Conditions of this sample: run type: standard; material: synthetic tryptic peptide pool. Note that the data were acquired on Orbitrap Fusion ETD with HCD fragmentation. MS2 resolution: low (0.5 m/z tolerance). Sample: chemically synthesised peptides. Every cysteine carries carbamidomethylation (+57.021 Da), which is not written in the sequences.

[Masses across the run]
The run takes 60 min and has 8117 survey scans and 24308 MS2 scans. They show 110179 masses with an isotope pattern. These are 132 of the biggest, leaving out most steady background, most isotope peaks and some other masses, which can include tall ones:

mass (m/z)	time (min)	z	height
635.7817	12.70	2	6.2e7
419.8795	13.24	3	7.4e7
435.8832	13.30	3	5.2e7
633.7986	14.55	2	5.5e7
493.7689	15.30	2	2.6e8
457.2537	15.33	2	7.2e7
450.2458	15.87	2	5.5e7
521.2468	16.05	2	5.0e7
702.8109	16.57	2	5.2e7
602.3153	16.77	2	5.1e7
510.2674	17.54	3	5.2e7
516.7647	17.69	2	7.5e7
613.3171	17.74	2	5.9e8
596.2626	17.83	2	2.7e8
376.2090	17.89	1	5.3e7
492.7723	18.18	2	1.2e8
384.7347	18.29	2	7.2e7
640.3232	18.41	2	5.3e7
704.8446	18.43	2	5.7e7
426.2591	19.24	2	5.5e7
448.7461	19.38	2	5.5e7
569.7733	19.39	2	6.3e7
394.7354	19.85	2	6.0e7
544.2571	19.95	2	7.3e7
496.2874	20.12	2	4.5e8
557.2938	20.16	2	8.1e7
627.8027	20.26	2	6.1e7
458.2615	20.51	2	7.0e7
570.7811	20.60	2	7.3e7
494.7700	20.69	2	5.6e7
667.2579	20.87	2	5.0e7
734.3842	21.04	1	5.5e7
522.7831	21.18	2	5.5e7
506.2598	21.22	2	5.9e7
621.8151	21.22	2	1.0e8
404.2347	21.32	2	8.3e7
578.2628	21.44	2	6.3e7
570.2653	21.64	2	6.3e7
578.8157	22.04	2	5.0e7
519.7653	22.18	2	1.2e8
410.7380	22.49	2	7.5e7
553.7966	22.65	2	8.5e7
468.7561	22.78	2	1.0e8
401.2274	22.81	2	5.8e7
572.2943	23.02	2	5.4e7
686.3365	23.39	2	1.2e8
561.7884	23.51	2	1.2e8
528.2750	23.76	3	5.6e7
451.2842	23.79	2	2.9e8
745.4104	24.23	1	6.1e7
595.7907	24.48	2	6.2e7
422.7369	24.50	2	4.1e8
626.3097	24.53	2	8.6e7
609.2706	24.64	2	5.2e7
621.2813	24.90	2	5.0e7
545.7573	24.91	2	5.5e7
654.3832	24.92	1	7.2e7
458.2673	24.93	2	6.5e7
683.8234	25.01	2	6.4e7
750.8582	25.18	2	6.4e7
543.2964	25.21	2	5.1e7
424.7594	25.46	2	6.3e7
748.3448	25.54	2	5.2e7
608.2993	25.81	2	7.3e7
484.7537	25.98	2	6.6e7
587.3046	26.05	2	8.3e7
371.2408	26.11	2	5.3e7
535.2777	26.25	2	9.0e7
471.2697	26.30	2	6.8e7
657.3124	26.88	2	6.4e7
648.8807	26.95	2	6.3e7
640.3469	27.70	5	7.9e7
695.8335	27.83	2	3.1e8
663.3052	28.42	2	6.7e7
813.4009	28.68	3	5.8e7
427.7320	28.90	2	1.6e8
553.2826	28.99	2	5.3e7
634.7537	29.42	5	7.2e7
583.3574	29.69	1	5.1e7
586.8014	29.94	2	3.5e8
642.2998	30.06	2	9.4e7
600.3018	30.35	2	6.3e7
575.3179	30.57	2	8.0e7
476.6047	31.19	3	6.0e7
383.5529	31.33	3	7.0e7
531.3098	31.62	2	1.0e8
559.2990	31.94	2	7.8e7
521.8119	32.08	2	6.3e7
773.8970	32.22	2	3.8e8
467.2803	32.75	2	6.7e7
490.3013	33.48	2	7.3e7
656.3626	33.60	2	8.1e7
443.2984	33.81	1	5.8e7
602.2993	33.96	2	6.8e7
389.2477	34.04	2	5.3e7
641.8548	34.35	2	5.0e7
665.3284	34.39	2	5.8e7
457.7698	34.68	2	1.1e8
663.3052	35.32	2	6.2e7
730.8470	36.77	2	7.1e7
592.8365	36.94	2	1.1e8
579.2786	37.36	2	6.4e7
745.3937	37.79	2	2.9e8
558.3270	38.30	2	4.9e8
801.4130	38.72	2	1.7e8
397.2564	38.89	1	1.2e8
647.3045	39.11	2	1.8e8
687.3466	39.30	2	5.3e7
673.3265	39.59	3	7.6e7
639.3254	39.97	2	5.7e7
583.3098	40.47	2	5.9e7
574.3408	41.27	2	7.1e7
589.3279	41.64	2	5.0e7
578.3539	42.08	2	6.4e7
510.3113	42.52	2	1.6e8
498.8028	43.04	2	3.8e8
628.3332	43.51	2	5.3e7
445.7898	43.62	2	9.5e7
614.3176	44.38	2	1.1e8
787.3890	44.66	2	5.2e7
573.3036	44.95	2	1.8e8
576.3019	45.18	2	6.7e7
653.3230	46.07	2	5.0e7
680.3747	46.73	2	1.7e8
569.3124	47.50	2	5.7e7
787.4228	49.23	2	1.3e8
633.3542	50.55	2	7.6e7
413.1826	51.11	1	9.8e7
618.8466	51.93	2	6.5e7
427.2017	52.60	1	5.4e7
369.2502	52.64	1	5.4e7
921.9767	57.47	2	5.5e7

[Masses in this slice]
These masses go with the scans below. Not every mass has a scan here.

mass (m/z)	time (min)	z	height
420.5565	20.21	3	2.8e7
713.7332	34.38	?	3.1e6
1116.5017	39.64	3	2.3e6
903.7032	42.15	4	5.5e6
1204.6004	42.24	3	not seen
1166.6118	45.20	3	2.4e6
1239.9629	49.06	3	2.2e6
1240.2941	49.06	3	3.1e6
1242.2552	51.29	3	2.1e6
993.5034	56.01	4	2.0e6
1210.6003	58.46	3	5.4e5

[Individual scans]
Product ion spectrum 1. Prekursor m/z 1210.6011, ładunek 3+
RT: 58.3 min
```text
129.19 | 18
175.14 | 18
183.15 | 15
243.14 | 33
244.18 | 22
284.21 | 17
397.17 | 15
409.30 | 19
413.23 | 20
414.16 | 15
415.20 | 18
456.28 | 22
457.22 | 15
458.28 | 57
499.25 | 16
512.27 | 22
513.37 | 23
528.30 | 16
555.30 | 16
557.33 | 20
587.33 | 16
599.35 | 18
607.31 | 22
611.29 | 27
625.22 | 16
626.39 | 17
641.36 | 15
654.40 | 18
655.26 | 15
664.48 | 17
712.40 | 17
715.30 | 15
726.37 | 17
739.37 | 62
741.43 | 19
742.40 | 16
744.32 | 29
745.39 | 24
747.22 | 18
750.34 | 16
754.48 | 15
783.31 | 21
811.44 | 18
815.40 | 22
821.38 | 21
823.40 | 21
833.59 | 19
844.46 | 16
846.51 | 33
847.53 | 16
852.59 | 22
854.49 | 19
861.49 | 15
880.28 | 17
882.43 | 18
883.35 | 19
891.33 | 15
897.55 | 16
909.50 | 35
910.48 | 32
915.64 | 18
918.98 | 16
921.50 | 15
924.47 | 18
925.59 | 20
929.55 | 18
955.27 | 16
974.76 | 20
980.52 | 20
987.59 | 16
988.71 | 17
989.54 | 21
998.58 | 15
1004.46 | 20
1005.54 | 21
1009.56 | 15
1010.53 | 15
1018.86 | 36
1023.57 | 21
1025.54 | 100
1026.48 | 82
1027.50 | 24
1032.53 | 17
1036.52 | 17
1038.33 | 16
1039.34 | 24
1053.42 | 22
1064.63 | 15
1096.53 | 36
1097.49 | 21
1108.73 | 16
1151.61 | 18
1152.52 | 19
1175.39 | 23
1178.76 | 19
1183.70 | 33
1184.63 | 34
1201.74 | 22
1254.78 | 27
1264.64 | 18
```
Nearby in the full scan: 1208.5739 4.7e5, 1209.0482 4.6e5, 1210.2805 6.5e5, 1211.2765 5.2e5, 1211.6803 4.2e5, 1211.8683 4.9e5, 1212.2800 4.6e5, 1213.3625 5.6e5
Ranked matches: none found

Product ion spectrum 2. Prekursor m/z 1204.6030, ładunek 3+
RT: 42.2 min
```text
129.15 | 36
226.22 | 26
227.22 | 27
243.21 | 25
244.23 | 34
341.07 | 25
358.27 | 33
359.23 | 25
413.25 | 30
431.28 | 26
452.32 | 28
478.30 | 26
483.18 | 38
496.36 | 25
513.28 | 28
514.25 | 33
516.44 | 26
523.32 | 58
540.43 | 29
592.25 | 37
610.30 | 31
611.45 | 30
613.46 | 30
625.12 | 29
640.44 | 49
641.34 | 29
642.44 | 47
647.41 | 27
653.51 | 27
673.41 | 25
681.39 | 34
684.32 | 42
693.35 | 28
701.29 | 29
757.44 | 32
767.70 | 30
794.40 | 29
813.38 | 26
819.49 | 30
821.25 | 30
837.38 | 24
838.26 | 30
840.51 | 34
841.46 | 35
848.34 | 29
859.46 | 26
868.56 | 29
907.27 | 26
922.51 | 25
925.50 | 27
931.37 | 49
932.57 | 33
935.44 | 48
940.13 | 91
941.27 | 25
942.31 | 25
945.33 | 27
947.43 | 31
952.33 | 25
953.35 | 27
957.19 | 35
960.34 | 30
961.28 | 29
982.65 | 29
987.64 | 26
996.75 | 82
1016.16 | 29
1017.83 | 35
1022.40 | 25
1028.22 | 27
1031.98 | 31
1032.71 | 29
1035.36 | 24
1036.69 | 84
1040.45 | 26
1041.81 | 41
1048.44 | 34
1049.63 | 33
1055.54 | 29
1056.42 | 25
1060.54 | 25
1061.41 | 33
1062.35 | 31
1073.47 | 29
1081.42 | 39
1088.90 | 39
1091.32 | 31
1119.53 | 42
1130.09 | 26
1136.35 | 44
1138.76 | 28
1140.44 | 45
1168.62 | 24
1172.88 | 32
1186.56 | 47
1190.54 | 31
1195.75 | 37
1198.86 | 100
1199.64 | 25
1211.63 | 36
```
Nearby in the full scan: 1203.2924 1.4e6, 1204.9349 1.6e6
Ranked matches: {"TSNQLHCTLGVEISPKLLAGEEDALNQTSEQTK": "very high"}
Peak annotations: {"592.25": "y5", "693.35": "y6 +T", "821.25": "y7 +Q", "935.44": "y8 +N", "1048.44": "y9 +L", "1119.53": "y10 +A", "1036.69": "y19^2+", "1061.41": "y29^3+", "431.28": "b4", "681.39": "b6 +LH", "341.07": "b6^2+", "841.46": "b7 +C", "1055.54": "b9 +TL", "1211.63": "b11 +GV", "819.49": "b15^2+", "940.13": "b17^2+ +KL", "996.75": "b18^2+ +L", "1031.98": "b19^2+ +A", "1060.54": "b20^2+ +G", "129.15": "y1-H2O", "987.64": "b18-H2O^2+", "813.38": "a7", "1198.86": "p-H2O^3+"}

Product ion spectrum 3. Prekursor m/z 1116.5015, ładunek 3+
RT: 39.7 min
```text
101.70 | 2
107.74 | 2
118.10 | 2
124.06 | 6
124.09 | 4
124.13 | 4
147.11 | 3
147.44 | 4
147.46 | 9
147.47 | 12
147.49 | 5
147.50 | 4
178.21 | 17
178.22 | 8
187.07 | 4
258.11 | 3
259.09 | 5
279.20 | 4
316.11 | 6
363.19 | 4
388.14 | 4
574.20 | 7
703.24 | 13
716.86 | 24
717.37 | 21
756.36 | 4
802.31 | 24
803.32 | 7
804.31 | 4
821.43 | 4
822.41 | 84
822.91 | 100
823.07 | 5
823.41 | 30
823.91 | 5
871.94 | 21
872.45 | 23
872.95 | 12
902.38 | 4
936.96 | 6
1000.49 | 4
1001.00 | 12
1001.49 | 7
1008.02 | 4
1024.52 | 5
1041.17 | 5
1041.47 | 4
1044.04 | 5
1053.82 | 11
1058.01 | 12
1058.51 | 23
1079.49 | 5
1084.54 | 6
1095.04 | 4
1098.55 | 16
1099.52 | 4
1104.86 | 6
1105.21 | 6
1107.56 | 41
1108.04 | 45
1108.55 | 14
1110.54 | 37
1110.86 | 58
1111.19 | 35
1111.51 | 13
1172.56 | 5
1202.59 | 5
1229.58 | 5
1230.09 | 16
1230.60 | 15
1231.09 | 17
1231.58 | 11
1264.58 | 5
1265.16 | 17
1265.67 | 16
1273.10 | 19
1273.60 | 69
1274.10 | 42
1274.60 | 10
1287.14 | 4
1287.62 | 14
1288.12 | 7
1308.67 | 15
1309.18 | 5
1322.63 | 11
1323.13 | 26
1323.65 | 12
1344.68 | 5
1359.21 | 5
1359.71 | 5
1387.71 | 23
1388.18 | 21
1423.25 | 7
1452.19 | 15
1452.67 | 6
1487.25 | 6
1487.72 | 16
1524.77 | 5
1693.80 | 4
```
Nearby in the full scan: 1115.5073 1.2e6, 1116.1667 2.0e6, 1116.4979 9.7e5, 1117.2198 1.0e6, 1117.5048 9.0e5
Ranked matches: {"ADEEEEVSDEVDGAEVPN(+0.98)PDSVTDDLKVSEK": "moderate"}
Peak annotations: {"147.11": "y1 +K", "363.19": "y3 +SE", "716.86": "y13^2+", "822.91": "y15^2+ +PN(+0.98)", "872.45": "y16^2+ +V", "936.96": "y17^2+ +E", "1001.00": "y19^2+ +GA", "1058.51": "y20^2+ +D", "1172.56": "y22^2+ +EV", "1230.09": "y23^2+ +D", "1273.60": "y24^2+ +S", "1387.71": "y26^2+ +EV", "1452.19": "y27^2+ +E", "187.07": "b2 +AD", "316.11": "b3 +E", "574.20": "b5 +EE", "802.31": "b7 +EV", "1265.67": "b24^2+", "258.11": "y2-H2O", "259.09": "y2-NH3", "1202.59": "y11-H2O", "703.24": "b6 or y6", "1107.56": "b21^2+ or y21^2+", "1323.13": "y25^2+ or b25^2+", "1110.86": "p-H2O^3+", "803.32": "b7 13C"}

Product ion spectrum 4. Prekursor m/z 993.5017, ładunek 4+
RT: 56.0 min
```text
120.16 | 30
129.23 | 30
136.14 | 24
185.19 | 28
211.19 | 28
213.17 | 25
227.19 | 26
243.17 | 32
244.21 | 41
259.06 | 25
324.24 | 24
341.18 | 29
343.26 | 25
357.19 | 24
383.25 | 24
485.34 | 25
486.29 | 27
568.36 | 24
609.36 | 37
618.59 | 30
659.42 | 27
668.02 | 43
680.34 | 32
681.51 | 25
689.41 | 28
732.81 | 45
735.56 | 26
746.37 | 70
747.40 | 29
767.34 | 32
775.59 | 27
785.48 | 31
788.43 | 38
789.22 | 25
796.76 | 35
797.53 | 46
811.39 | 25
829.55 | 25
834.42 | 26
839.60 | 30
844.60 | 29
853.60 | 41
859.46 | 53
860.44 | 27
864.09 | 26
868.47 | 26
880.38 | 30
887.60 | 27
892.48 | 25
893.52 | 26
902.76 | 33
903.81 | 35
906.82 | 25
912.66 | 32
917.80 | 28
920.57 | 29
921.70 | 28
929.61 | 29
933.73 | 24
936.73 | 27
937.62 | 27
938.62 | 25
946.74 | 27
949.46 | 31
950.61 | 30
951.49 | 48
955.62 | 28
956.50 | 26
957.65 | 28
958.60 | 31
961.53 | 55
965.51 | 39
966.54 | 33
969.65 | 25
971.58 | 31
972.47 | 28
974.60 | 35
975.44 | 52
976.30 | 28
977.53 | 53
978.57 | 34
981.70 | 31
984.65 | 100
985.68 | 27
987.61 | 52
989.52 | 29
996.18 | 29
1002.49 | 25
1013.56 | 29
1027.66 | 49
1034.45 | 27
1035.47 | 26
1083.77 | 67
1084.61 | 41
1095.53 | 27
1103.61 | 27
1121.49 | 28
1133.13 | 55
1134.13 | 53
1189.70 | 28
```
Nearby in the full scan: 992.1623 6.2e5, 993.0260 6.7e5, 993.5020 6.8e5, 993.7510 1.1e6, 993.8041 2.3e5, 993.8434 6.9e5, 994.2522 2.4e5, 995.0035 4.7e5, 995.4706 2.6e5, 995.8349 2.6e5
Ranked matches: no confident match

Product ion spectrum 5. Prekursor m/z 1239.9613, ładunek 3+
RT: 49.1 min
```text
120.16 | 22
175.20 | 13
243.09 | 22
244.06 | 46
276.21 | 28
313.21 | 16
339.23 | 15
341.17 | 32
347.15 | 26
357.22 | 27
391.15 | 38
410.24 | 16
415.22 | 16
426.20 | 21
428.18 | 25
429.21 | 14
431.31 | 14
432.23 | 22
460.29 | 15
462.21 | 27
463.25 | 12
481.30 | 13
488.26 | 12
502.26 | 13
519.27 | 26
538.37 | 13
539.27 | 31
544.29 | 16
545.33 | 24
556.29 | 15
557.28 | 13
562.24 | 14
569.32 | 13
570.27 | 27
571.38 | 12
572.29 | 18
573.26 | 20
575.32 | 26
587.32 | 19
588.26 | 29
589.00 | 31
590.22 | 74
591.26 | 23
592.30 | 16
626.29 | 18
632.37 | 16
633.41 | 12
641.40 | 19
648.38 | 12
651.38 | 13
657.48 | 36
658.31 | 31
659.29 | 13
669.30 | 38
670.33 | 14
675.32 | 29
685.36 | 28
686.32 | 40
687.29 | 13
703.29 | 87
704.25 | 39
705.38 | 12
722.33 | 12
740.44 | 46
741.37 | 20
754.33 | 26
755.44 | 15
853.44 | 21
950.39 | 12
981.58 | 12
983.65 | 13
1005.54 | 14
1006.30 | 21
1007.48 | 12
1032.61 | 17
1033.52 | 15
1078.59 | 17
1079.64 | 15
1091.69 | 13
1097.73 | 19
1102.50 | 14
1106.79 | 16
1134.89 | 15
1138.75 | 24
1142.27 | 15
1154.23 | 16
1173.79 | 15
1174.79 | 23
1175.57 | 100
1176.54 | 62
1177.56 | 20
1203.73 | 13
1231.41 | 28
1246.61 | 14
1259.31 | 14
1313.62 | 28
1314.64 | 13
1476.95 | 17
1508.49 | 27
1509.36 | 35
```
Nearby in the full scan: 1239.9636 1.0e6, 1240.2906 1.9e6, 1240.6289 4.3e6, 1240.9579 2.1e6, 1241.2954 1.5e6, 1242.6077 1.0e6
Ranked matches: {"GADFQALPVGSSAAVAPLGLQLM(+15.99)CTAPPGAVQGHWAR": "very high"}
Peak annotations: {"175.20": "y1 +R", "432.23": "y3 +WA", "569.32": "y4 +H", "626.29": "y5 +G", "754.33": "y6 +Q", "853.44": "y7 +V", "981.58": "y9 +GA", "1078.59": "y10 +P", "1175.57": "y11 +P", "588.26": "y11^2+", "1246.61": "y12 +A", "1138.75": "y21^2+", "1259.31": "y24^2+ +AVA", "1508.49": "y30^2+", "244.06": "b3 +GAD", "391.15": "b4 +F", "519.27": "b5 +Q", "590.22": "b6 +A", "703.29": "b7 +L", "1032.61": "b22^2+", "415.22": "y3-NH3", "562.24": "a6", "675.32": "a7", "1102.50": "a12", "686.32": "b7-NH3 or b15^2+", "120.16": "Imm-F", "591.26": "b6 13C", "704.25": "b7 13C", "755.44": "y6 13C", "1079.64": "y10 13C", "1176.54": "y11 13C"}

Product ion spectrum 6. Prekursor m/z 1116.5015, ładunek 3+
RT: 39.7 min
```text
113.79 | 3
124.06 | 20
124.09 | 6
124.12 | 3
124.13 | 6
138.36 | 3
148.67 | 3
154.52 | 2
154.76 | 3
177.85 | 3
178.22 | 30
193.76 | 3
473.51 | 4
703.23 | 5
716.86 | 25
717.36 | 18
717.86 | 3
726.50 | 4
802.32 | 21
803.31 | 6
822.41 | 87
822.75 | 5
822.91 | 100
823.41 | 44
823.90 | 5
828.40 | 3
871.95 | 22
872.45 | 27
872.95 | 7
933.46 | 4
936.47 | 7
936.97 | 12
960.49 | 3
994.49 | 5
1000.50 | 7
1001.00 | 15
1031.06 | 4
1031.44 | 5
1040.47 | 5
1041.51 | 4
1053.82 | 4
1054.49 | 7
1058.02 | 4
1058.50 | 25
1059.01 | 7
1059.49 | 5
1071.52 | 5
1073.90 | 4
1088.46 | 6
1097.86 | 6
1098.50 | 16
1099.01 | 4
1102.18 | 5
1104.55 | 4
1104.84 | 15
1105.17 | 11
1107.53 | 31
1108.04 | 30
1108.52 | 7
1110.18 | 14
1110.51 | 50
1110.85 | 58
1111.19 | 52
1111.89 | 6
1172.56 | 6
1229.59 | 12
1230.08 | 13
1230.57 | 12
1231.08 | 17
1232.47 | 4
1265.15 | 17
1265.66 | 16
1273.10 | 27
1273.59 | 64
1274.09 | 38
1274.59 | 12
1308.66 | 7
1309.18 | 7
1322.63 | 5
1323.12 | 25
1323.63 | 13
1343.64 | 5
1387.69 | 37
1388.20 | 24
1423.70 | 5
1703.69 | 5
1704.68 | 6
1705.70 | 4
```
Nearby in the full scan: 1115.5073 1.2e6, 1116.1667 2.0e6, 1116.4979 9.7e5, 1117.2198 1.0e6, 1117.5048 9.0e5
Ranked matches: not identified

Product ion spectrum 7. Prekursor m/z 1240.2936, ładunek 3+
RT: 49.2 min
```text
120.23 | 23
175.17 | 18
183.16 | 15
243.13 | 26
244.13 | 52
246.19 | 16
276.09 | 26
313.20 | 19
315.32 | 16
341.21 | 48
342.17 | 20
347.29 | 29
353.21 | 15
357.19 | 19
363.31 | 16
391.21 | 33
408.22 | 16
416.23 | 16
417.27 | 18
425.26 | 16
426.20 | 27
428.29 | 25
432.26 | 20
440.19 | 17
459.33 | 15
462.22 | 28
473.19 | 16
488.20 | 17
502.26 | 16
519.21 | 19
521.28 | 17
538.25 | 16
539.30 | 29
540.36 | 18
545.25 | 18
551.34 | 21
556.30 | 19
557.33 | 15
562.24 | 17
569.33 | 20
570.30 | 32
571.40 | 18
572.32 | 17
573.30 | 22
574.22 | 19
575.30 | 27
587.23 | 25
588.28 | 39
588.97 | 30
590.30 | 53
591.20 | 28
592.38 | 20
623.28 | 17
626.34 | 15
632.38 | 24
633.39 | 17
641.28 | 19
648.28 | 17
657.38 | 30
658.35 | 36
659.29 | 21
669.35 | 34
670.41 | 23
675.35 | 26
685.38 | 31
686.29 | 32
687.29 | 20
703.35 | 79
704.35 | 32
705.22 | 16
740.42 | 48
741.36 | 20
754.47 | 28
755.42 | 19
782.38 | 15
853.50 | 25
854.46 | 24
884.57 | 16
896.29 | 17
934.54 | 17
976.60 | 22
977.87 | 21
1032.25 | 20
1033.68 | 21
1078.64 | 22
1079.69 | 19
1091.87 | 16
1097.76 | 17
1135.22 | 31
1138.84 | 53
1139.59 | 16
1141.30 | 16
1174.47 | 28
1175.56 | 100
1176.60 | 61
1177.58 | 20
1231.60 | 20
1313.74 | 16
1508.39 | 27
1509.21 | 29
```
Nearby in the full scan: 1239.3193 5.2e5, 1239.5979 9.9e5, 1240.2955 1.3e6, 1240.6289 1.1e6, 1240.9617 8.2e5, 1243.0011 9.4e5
Ranked matches: {"GADFQALPVGSSAAVAPLGLQLM(+15.99)CTAPPGAVQGHWAR at M+1": "moderate", "GADFQALPVGSSAAVAPLGLQ(+0.98)LM(+15.99)CTAPPGAVQGHWAR": "very low", "GADFQALPVGSSAAVAPLGLQLM(+15.99)CTAPPGAVQ(+0.98)GHWAR": "very low"}
Peak annotations (best match): {"175.17": "y1 +R", "246.19": "y2 +A", "432.26": "y3 +W", "569.33": "y4 +H", "626.34": "y5 +G", "754.47": "y6 +Q", "853.50": "y7 +V", "1078.64": "y10 +PGA", "1175.56": "y11 +P", "588.28": "y11^2+", "884.57": "y16^2+", "1033.68": "y19^2+ +GLQ", "1138.84": "y21^2+ +PL", "1174.47": "y22^2+ +A", "1508.39": "y30^2+", "244.13": "b3 +GAD", "391.21": "b4 +F", "519.21": "b5 +Q", "590.30": "b6 +A", "703.35": "b7 +L", "551.34": "y4-H2O", "502.26": "b5-NH3", "573.30": "b6-NH3", "685.38": "b7-H2O", "782.38": "b8-H2O", "562.24": "a6", "675.35": "a7", "686.29": "b7-NH3 or b15^2+", "120.23": "Imm-F", "704.35": "b7 13C", "1176.60": "y11 13C"}

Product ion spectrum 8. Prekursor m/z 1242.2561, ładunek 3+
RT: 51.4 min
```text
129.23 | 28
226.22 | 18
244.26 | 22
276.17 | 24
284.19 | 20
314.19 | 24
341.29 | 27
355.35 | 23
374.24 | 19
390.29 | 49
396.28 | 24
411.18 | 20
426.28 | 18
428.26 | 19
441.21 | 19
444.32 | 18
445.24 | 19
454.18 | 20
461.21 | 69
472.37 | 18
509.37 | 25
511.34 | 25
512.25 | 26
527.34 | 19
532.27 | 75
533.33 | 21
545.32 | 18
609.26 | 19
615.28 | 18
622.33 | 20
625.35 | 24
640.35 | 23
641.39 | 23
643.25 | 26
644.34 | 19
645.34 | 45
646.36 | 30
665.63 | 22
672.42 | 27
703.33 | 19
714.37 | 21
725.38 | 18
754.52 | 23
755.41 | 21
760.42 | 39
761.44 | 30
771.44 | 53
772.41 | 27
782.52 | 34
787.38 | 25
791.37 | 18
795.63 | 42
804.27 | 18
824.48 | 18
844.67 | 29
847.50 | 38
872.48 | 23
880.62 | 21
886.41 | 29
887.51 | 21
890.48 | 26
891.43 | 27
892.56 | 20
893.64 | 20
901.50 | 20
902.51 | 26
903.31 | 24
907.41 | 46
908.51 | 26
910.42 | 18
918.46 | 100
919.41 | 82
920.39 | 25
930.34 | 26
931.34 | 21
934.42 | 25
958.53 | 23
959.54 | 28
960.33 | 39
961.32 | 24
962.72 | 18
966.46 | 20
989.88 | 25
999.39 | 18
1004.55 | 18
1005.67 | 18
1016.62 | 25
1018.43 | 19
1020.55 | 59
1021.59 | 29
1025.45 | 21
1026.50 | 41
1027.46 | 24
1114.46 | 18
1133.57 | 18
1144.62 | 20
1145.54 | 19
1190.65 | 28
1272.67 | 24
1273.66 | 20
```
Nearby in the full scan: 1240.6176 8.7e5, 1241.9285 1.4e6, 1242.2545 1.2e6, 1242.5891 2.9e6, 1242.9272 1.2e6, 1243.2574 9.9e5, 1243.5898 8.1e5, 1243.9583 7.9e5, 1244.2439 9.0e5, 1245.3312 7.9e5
Ranked matches: {"KPAVDEMFPEGAGPYVDLDEAGGSTGLLM(+15.99)DLAANEK at M+1": "high"}
Peak annotations: {"276.17": "y2 +EK", "390.29": "y3 +N", "461.21": "y4 +A", "532.27": "y5 +A", "645.34": "y6 +L", "760.42": "y7 +D", "907.41": "y8 +M(+15.99)", "1020.55": "y9 +L", "1133.57": "y10 +L", "1190.65": "y11 +G", "782.52": "y16^2+", "1018.43": "y20^2+", "226.22": "b2 +KP", "396.28": "b4 +AV", "511.34": "b5 +D", "640.35": "b6 +E", "771.44": "b7 +M", "918.46": "b8 +F", "1144.62": "b10 +PE", "1272.67": "b12 +GA", "795.63": "b15^2+ +GPY", "902.51": "b17^2+ +VD", "1016.62": "b19^2+ +LD", "622.33": "b6-H2O", "890.48": "a8 or y8-NH3", "533.33": "y5 13C", "772.41": "b7 13C", "908.51": "y8 13C", "1021.59": "y9 13C"}

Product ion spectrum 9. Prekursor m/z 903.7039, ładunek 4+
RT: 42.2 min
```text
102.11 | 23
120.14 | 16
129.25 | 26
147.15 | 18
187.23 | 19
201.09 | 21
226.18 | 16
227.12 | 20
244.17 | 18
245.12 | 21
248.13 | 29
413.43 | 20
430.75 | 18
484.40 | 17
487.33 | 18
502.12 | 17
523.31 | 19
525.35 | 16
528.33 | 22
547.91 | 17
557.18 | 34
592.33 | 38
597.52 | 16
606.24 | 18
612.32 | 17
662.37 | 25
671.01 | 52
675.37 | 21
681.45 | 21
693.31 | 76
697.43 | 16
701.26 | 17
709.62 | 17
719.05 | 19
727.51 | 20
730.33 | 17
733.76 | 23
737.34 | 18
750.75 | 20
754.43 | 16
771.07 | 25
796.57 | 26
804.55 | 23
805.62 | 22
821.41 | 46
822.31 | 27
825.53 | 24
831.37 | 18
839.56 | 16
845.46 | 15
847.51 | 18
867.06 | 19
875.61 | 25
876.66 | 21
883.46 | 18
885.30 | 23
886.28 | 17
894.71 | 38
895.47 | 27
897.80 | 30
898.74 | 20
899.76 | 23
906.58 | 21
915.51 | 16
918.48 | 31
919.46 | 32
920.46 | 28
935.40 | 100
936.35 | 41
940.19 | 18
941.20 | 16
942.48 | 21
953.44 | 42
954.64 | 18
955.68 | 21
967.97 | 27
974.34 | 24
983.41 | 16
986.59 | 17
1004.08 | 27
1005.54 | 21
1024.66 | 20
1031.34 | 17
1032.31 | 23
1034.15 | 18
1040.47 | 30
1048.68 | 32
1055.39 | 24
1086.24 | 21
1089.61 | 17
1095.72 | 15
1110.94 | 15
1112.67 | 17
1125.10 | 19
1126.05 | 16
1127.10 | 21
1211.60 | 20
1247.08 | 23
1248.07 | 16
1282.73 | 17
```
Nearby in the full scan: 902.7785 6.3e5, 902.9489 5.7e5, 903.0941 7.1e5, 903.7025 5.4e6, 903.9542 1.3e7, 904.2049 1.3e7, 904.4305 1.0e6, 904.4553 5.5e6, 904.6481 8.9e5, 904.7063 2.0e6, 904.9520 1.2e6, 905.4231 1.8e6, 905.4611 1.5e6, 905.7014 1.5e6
The same neutral mass as scan 2, at another charge and at about the same time. Shared peaks include scan 2's b11, b17^2+, b19^2+, y5, y6, y7, y8 and y9.
Ranked matches: {"TSNQLHCTLGVEISPKLLAGEEDALNQTSEQTK": "very high"}
Peak annotations: {"147.15": "y1 +K", "248.13": "y2 +T", "592.33": "y5 +SEQ", "693.31": "y6 +T", "821.41": "y7 +Q", "935.40": "y8 +N", "1048.68": "y9 +L", "942.48": "b8", "528.33": "b9^2+ +L", "557.18": "b10^2+ +G", "1211.60": "b11 +V", "671.01": "b12^2+ +E", "727.51": "b13^2+ +I", "771.07": "b14^2+ +S", "883.46": "b16^2+ +PK", "940.19": "b17^2+ +L", "1032.31": "b19^2+ +LA", "1125.10": "b21^2+ +GE", "1247.08": "b23^2+ +ED", "1282.73": "b24^2+ +A", "675.37": "y6-H2O", "822.31": "y7 13C", "936.35": "y8 13C"}

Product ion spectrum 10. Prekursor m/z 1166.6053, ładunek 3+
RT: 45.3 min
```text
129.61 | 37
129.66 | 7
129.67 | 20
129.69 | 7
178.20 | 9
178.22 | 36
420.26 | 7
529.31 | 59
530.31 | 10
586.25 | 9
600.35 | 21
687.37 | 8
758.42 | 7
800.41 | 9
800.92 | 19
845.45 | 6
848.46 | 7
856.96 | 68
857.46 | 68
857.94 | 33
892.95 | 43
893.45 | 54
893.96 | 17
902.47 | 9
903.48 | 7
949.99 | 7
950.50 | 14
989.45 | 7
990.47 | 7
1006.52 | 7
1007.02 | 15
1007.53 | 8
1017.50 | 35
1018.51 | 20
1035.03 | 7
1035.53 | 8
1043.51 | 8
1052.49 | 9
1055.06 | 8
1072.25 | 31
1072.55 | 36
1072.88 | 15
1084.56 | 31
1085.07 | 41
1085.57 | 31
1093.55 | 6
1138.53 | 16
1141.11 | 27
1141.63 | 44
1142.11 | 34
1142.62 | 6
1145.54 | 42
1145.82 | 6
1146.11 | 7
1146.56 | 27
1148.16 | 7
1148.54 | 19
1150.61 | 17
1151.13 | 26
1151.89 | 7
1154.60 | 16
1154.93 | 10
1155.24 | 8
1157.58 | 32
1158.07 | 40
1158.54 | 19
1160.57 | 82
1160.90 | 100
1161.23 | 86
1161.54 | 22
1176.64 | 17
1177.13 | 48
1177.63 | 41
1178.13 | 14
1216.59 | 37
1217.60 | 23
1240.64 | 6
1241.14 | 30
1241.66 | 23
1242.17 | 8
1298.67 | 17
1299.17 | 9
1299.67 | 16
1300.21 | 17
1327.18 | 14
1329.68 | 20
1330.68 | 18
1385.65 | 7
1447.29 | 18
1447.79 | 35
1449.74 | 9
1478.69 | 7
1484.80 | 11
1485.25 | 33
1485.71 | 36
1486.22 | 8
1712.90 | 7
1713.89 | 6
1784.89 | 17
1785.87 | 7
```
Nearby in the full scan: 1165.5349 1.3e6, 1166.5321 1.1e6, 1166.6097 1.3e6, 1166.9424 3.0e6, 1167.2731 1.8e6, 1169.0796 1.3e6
Ranked matches: {"SPVPPPKPSGSPCTPLLPMAGVLAQN(+0.98)GSASAPGTVR at M+1": "moderate"}
Peak annotations: {"529.31": "y5", "600.35": "y6 +A", "687.37": "y7 +S", "758.42": "y8 +A", "845.45": "y9 +S", "902.47": "y10 +G", "1017.50": "y11 +N(+0.98)", "1145.54": "y12 +Q", "1216.59": "y13 +A", "1329.68": "y14 +L", "1485.71": "y16 +GV", "1784.89": "y19 +PMA", "893.45": "y19^2+", "949.99": "y20^2+ +L", "1007.53": "y31^3+", "1072.25": "y33^3+ +PP", "1712.90": "b17", "856.96": "b17^2+", "1035.53": "b21^2+", "1084.56": "b22^2+ +V", "1141.11": "b23^2+ +L", "1241.14": "b25^2+ +AQ", "1298.67": "b26^2+ +N(+0.98)", "1485.25": "b31^2+", "800.41": "b8 or b16^2+", "1160.57": "p-H2O^3+", "530.31": "y5 13C", "1018.51": "y11 13C", "1217.60": "y13 13C", "1330.68": "y14 13C", "1713.89": "b17 13C", "1785.87": "y19 13C"}

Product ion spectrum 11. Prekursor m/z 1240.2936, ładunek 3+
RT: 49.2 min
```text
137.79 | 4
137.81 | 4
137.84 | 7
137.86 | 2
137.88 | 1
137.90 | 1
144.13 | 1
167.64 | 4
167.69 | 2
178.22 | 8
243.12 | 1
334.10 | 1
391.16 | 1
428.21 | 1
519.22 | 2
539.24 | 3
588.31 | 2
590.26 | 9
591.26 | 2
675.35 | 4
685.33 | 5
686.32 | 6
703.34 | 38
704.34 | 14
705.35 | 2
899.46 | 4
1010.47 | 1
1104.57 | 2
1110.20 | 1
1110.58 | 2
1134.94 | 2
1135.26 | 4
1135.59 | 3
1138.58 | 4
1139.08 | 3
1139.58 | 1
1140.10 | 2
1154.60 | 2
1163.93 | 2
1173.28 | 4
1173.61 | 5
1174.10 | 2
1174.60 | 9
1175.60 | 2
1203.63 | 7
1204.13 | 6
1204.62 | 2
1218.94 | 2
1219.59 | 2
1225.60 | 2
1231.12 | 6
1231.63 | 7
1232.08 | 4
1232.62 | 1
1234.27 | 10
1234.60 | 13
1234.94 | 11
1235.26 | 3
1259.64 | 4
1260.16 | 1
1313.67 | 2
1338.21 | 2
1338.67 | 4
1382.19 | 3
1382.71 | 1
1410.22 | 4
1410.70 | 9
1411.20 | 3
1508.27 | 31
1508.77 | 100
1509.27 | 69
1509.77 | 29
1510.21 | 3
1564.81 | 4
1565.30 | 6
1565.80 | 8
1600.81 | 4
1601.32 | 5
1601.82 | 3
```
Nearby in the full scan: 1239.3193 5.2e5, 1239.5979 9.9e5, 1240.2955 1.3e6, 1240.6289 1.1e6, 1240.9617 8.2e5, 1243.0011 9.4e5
Against scan 5, this peptide measures about 1.00 Da heavier. Recurring here: scan 5's b5, b6, b7, y21^2+, y24^2+ and y30^2+.
Ranked matches: {"GADFQALPVGSSAAVAPLGLQ(+0.98)LM(+15.99)CTAPPGAVQGHWAR": "moderate", "GADFQALPVGSSAAVAPLGLQLM(+15.99)CTAPPGAVQGHWAR at M+1": "very low"}
Peak annotations (best match): {"1139.08": "y21^2+", "1174.60": "y22^2+ +A", "1259.64": "y24^2+ +AV", "1338.67": "y26^2+ +SA", "1382.19": "y27^2+ +S", "1410.70": "y28^2+ +G", "1508.77": "y30^2+ +PV", "1565.30": "y31^2+ +L", "1600.81": "y32^2+ +A", "519.22": "b5", "590.26": "b6 +A", "703.34": "b7 +L", "899.46": "b9 +PV", "685.33": "b7-H2O", "675.35": "a7", "1173.61": "a13", "1234.60": "p-H2O^3+", "591.26": "b6 13C", "704.34": "b7 13C"}

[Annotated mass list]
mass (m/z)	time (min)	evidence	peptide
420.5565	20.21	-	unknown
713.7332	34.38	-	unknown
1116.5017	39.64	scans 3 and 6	ADEEEEVSDEVDGAEVPN(+0.98)PDSVTDDLKVSEK (uncertain)
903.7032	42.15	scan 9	TSNQLHCTLGVEISPKLLAGEEDALNQTSEQTK
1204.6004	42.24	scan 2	TSNQLHCTLGVEISPKLLAGEEDALNQTSEQTK
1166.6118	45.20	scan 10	SPVPPPKPSGSPCTPLLPMAGVLAQN(+0.98)GSASAPGTVR at M+1 (uncertain)
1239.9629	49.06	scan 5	GADFQALPVGSSAAVAPLGLQLM(+15.99)CTAPPGAVQGHWAR
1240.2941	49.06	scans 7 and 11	GADFQALPVGSSAAVAPLGLQ(+0.98)LM(+15.99)CTAPPGAVQGHWAR (uncertain)
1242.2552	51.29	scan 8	KPAVDEMFPEGAGPYVDLDEAGGSTGLLM(+15.99)DLAANEK at M+1
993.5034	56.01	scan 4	unknown
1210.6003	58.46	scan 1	unknown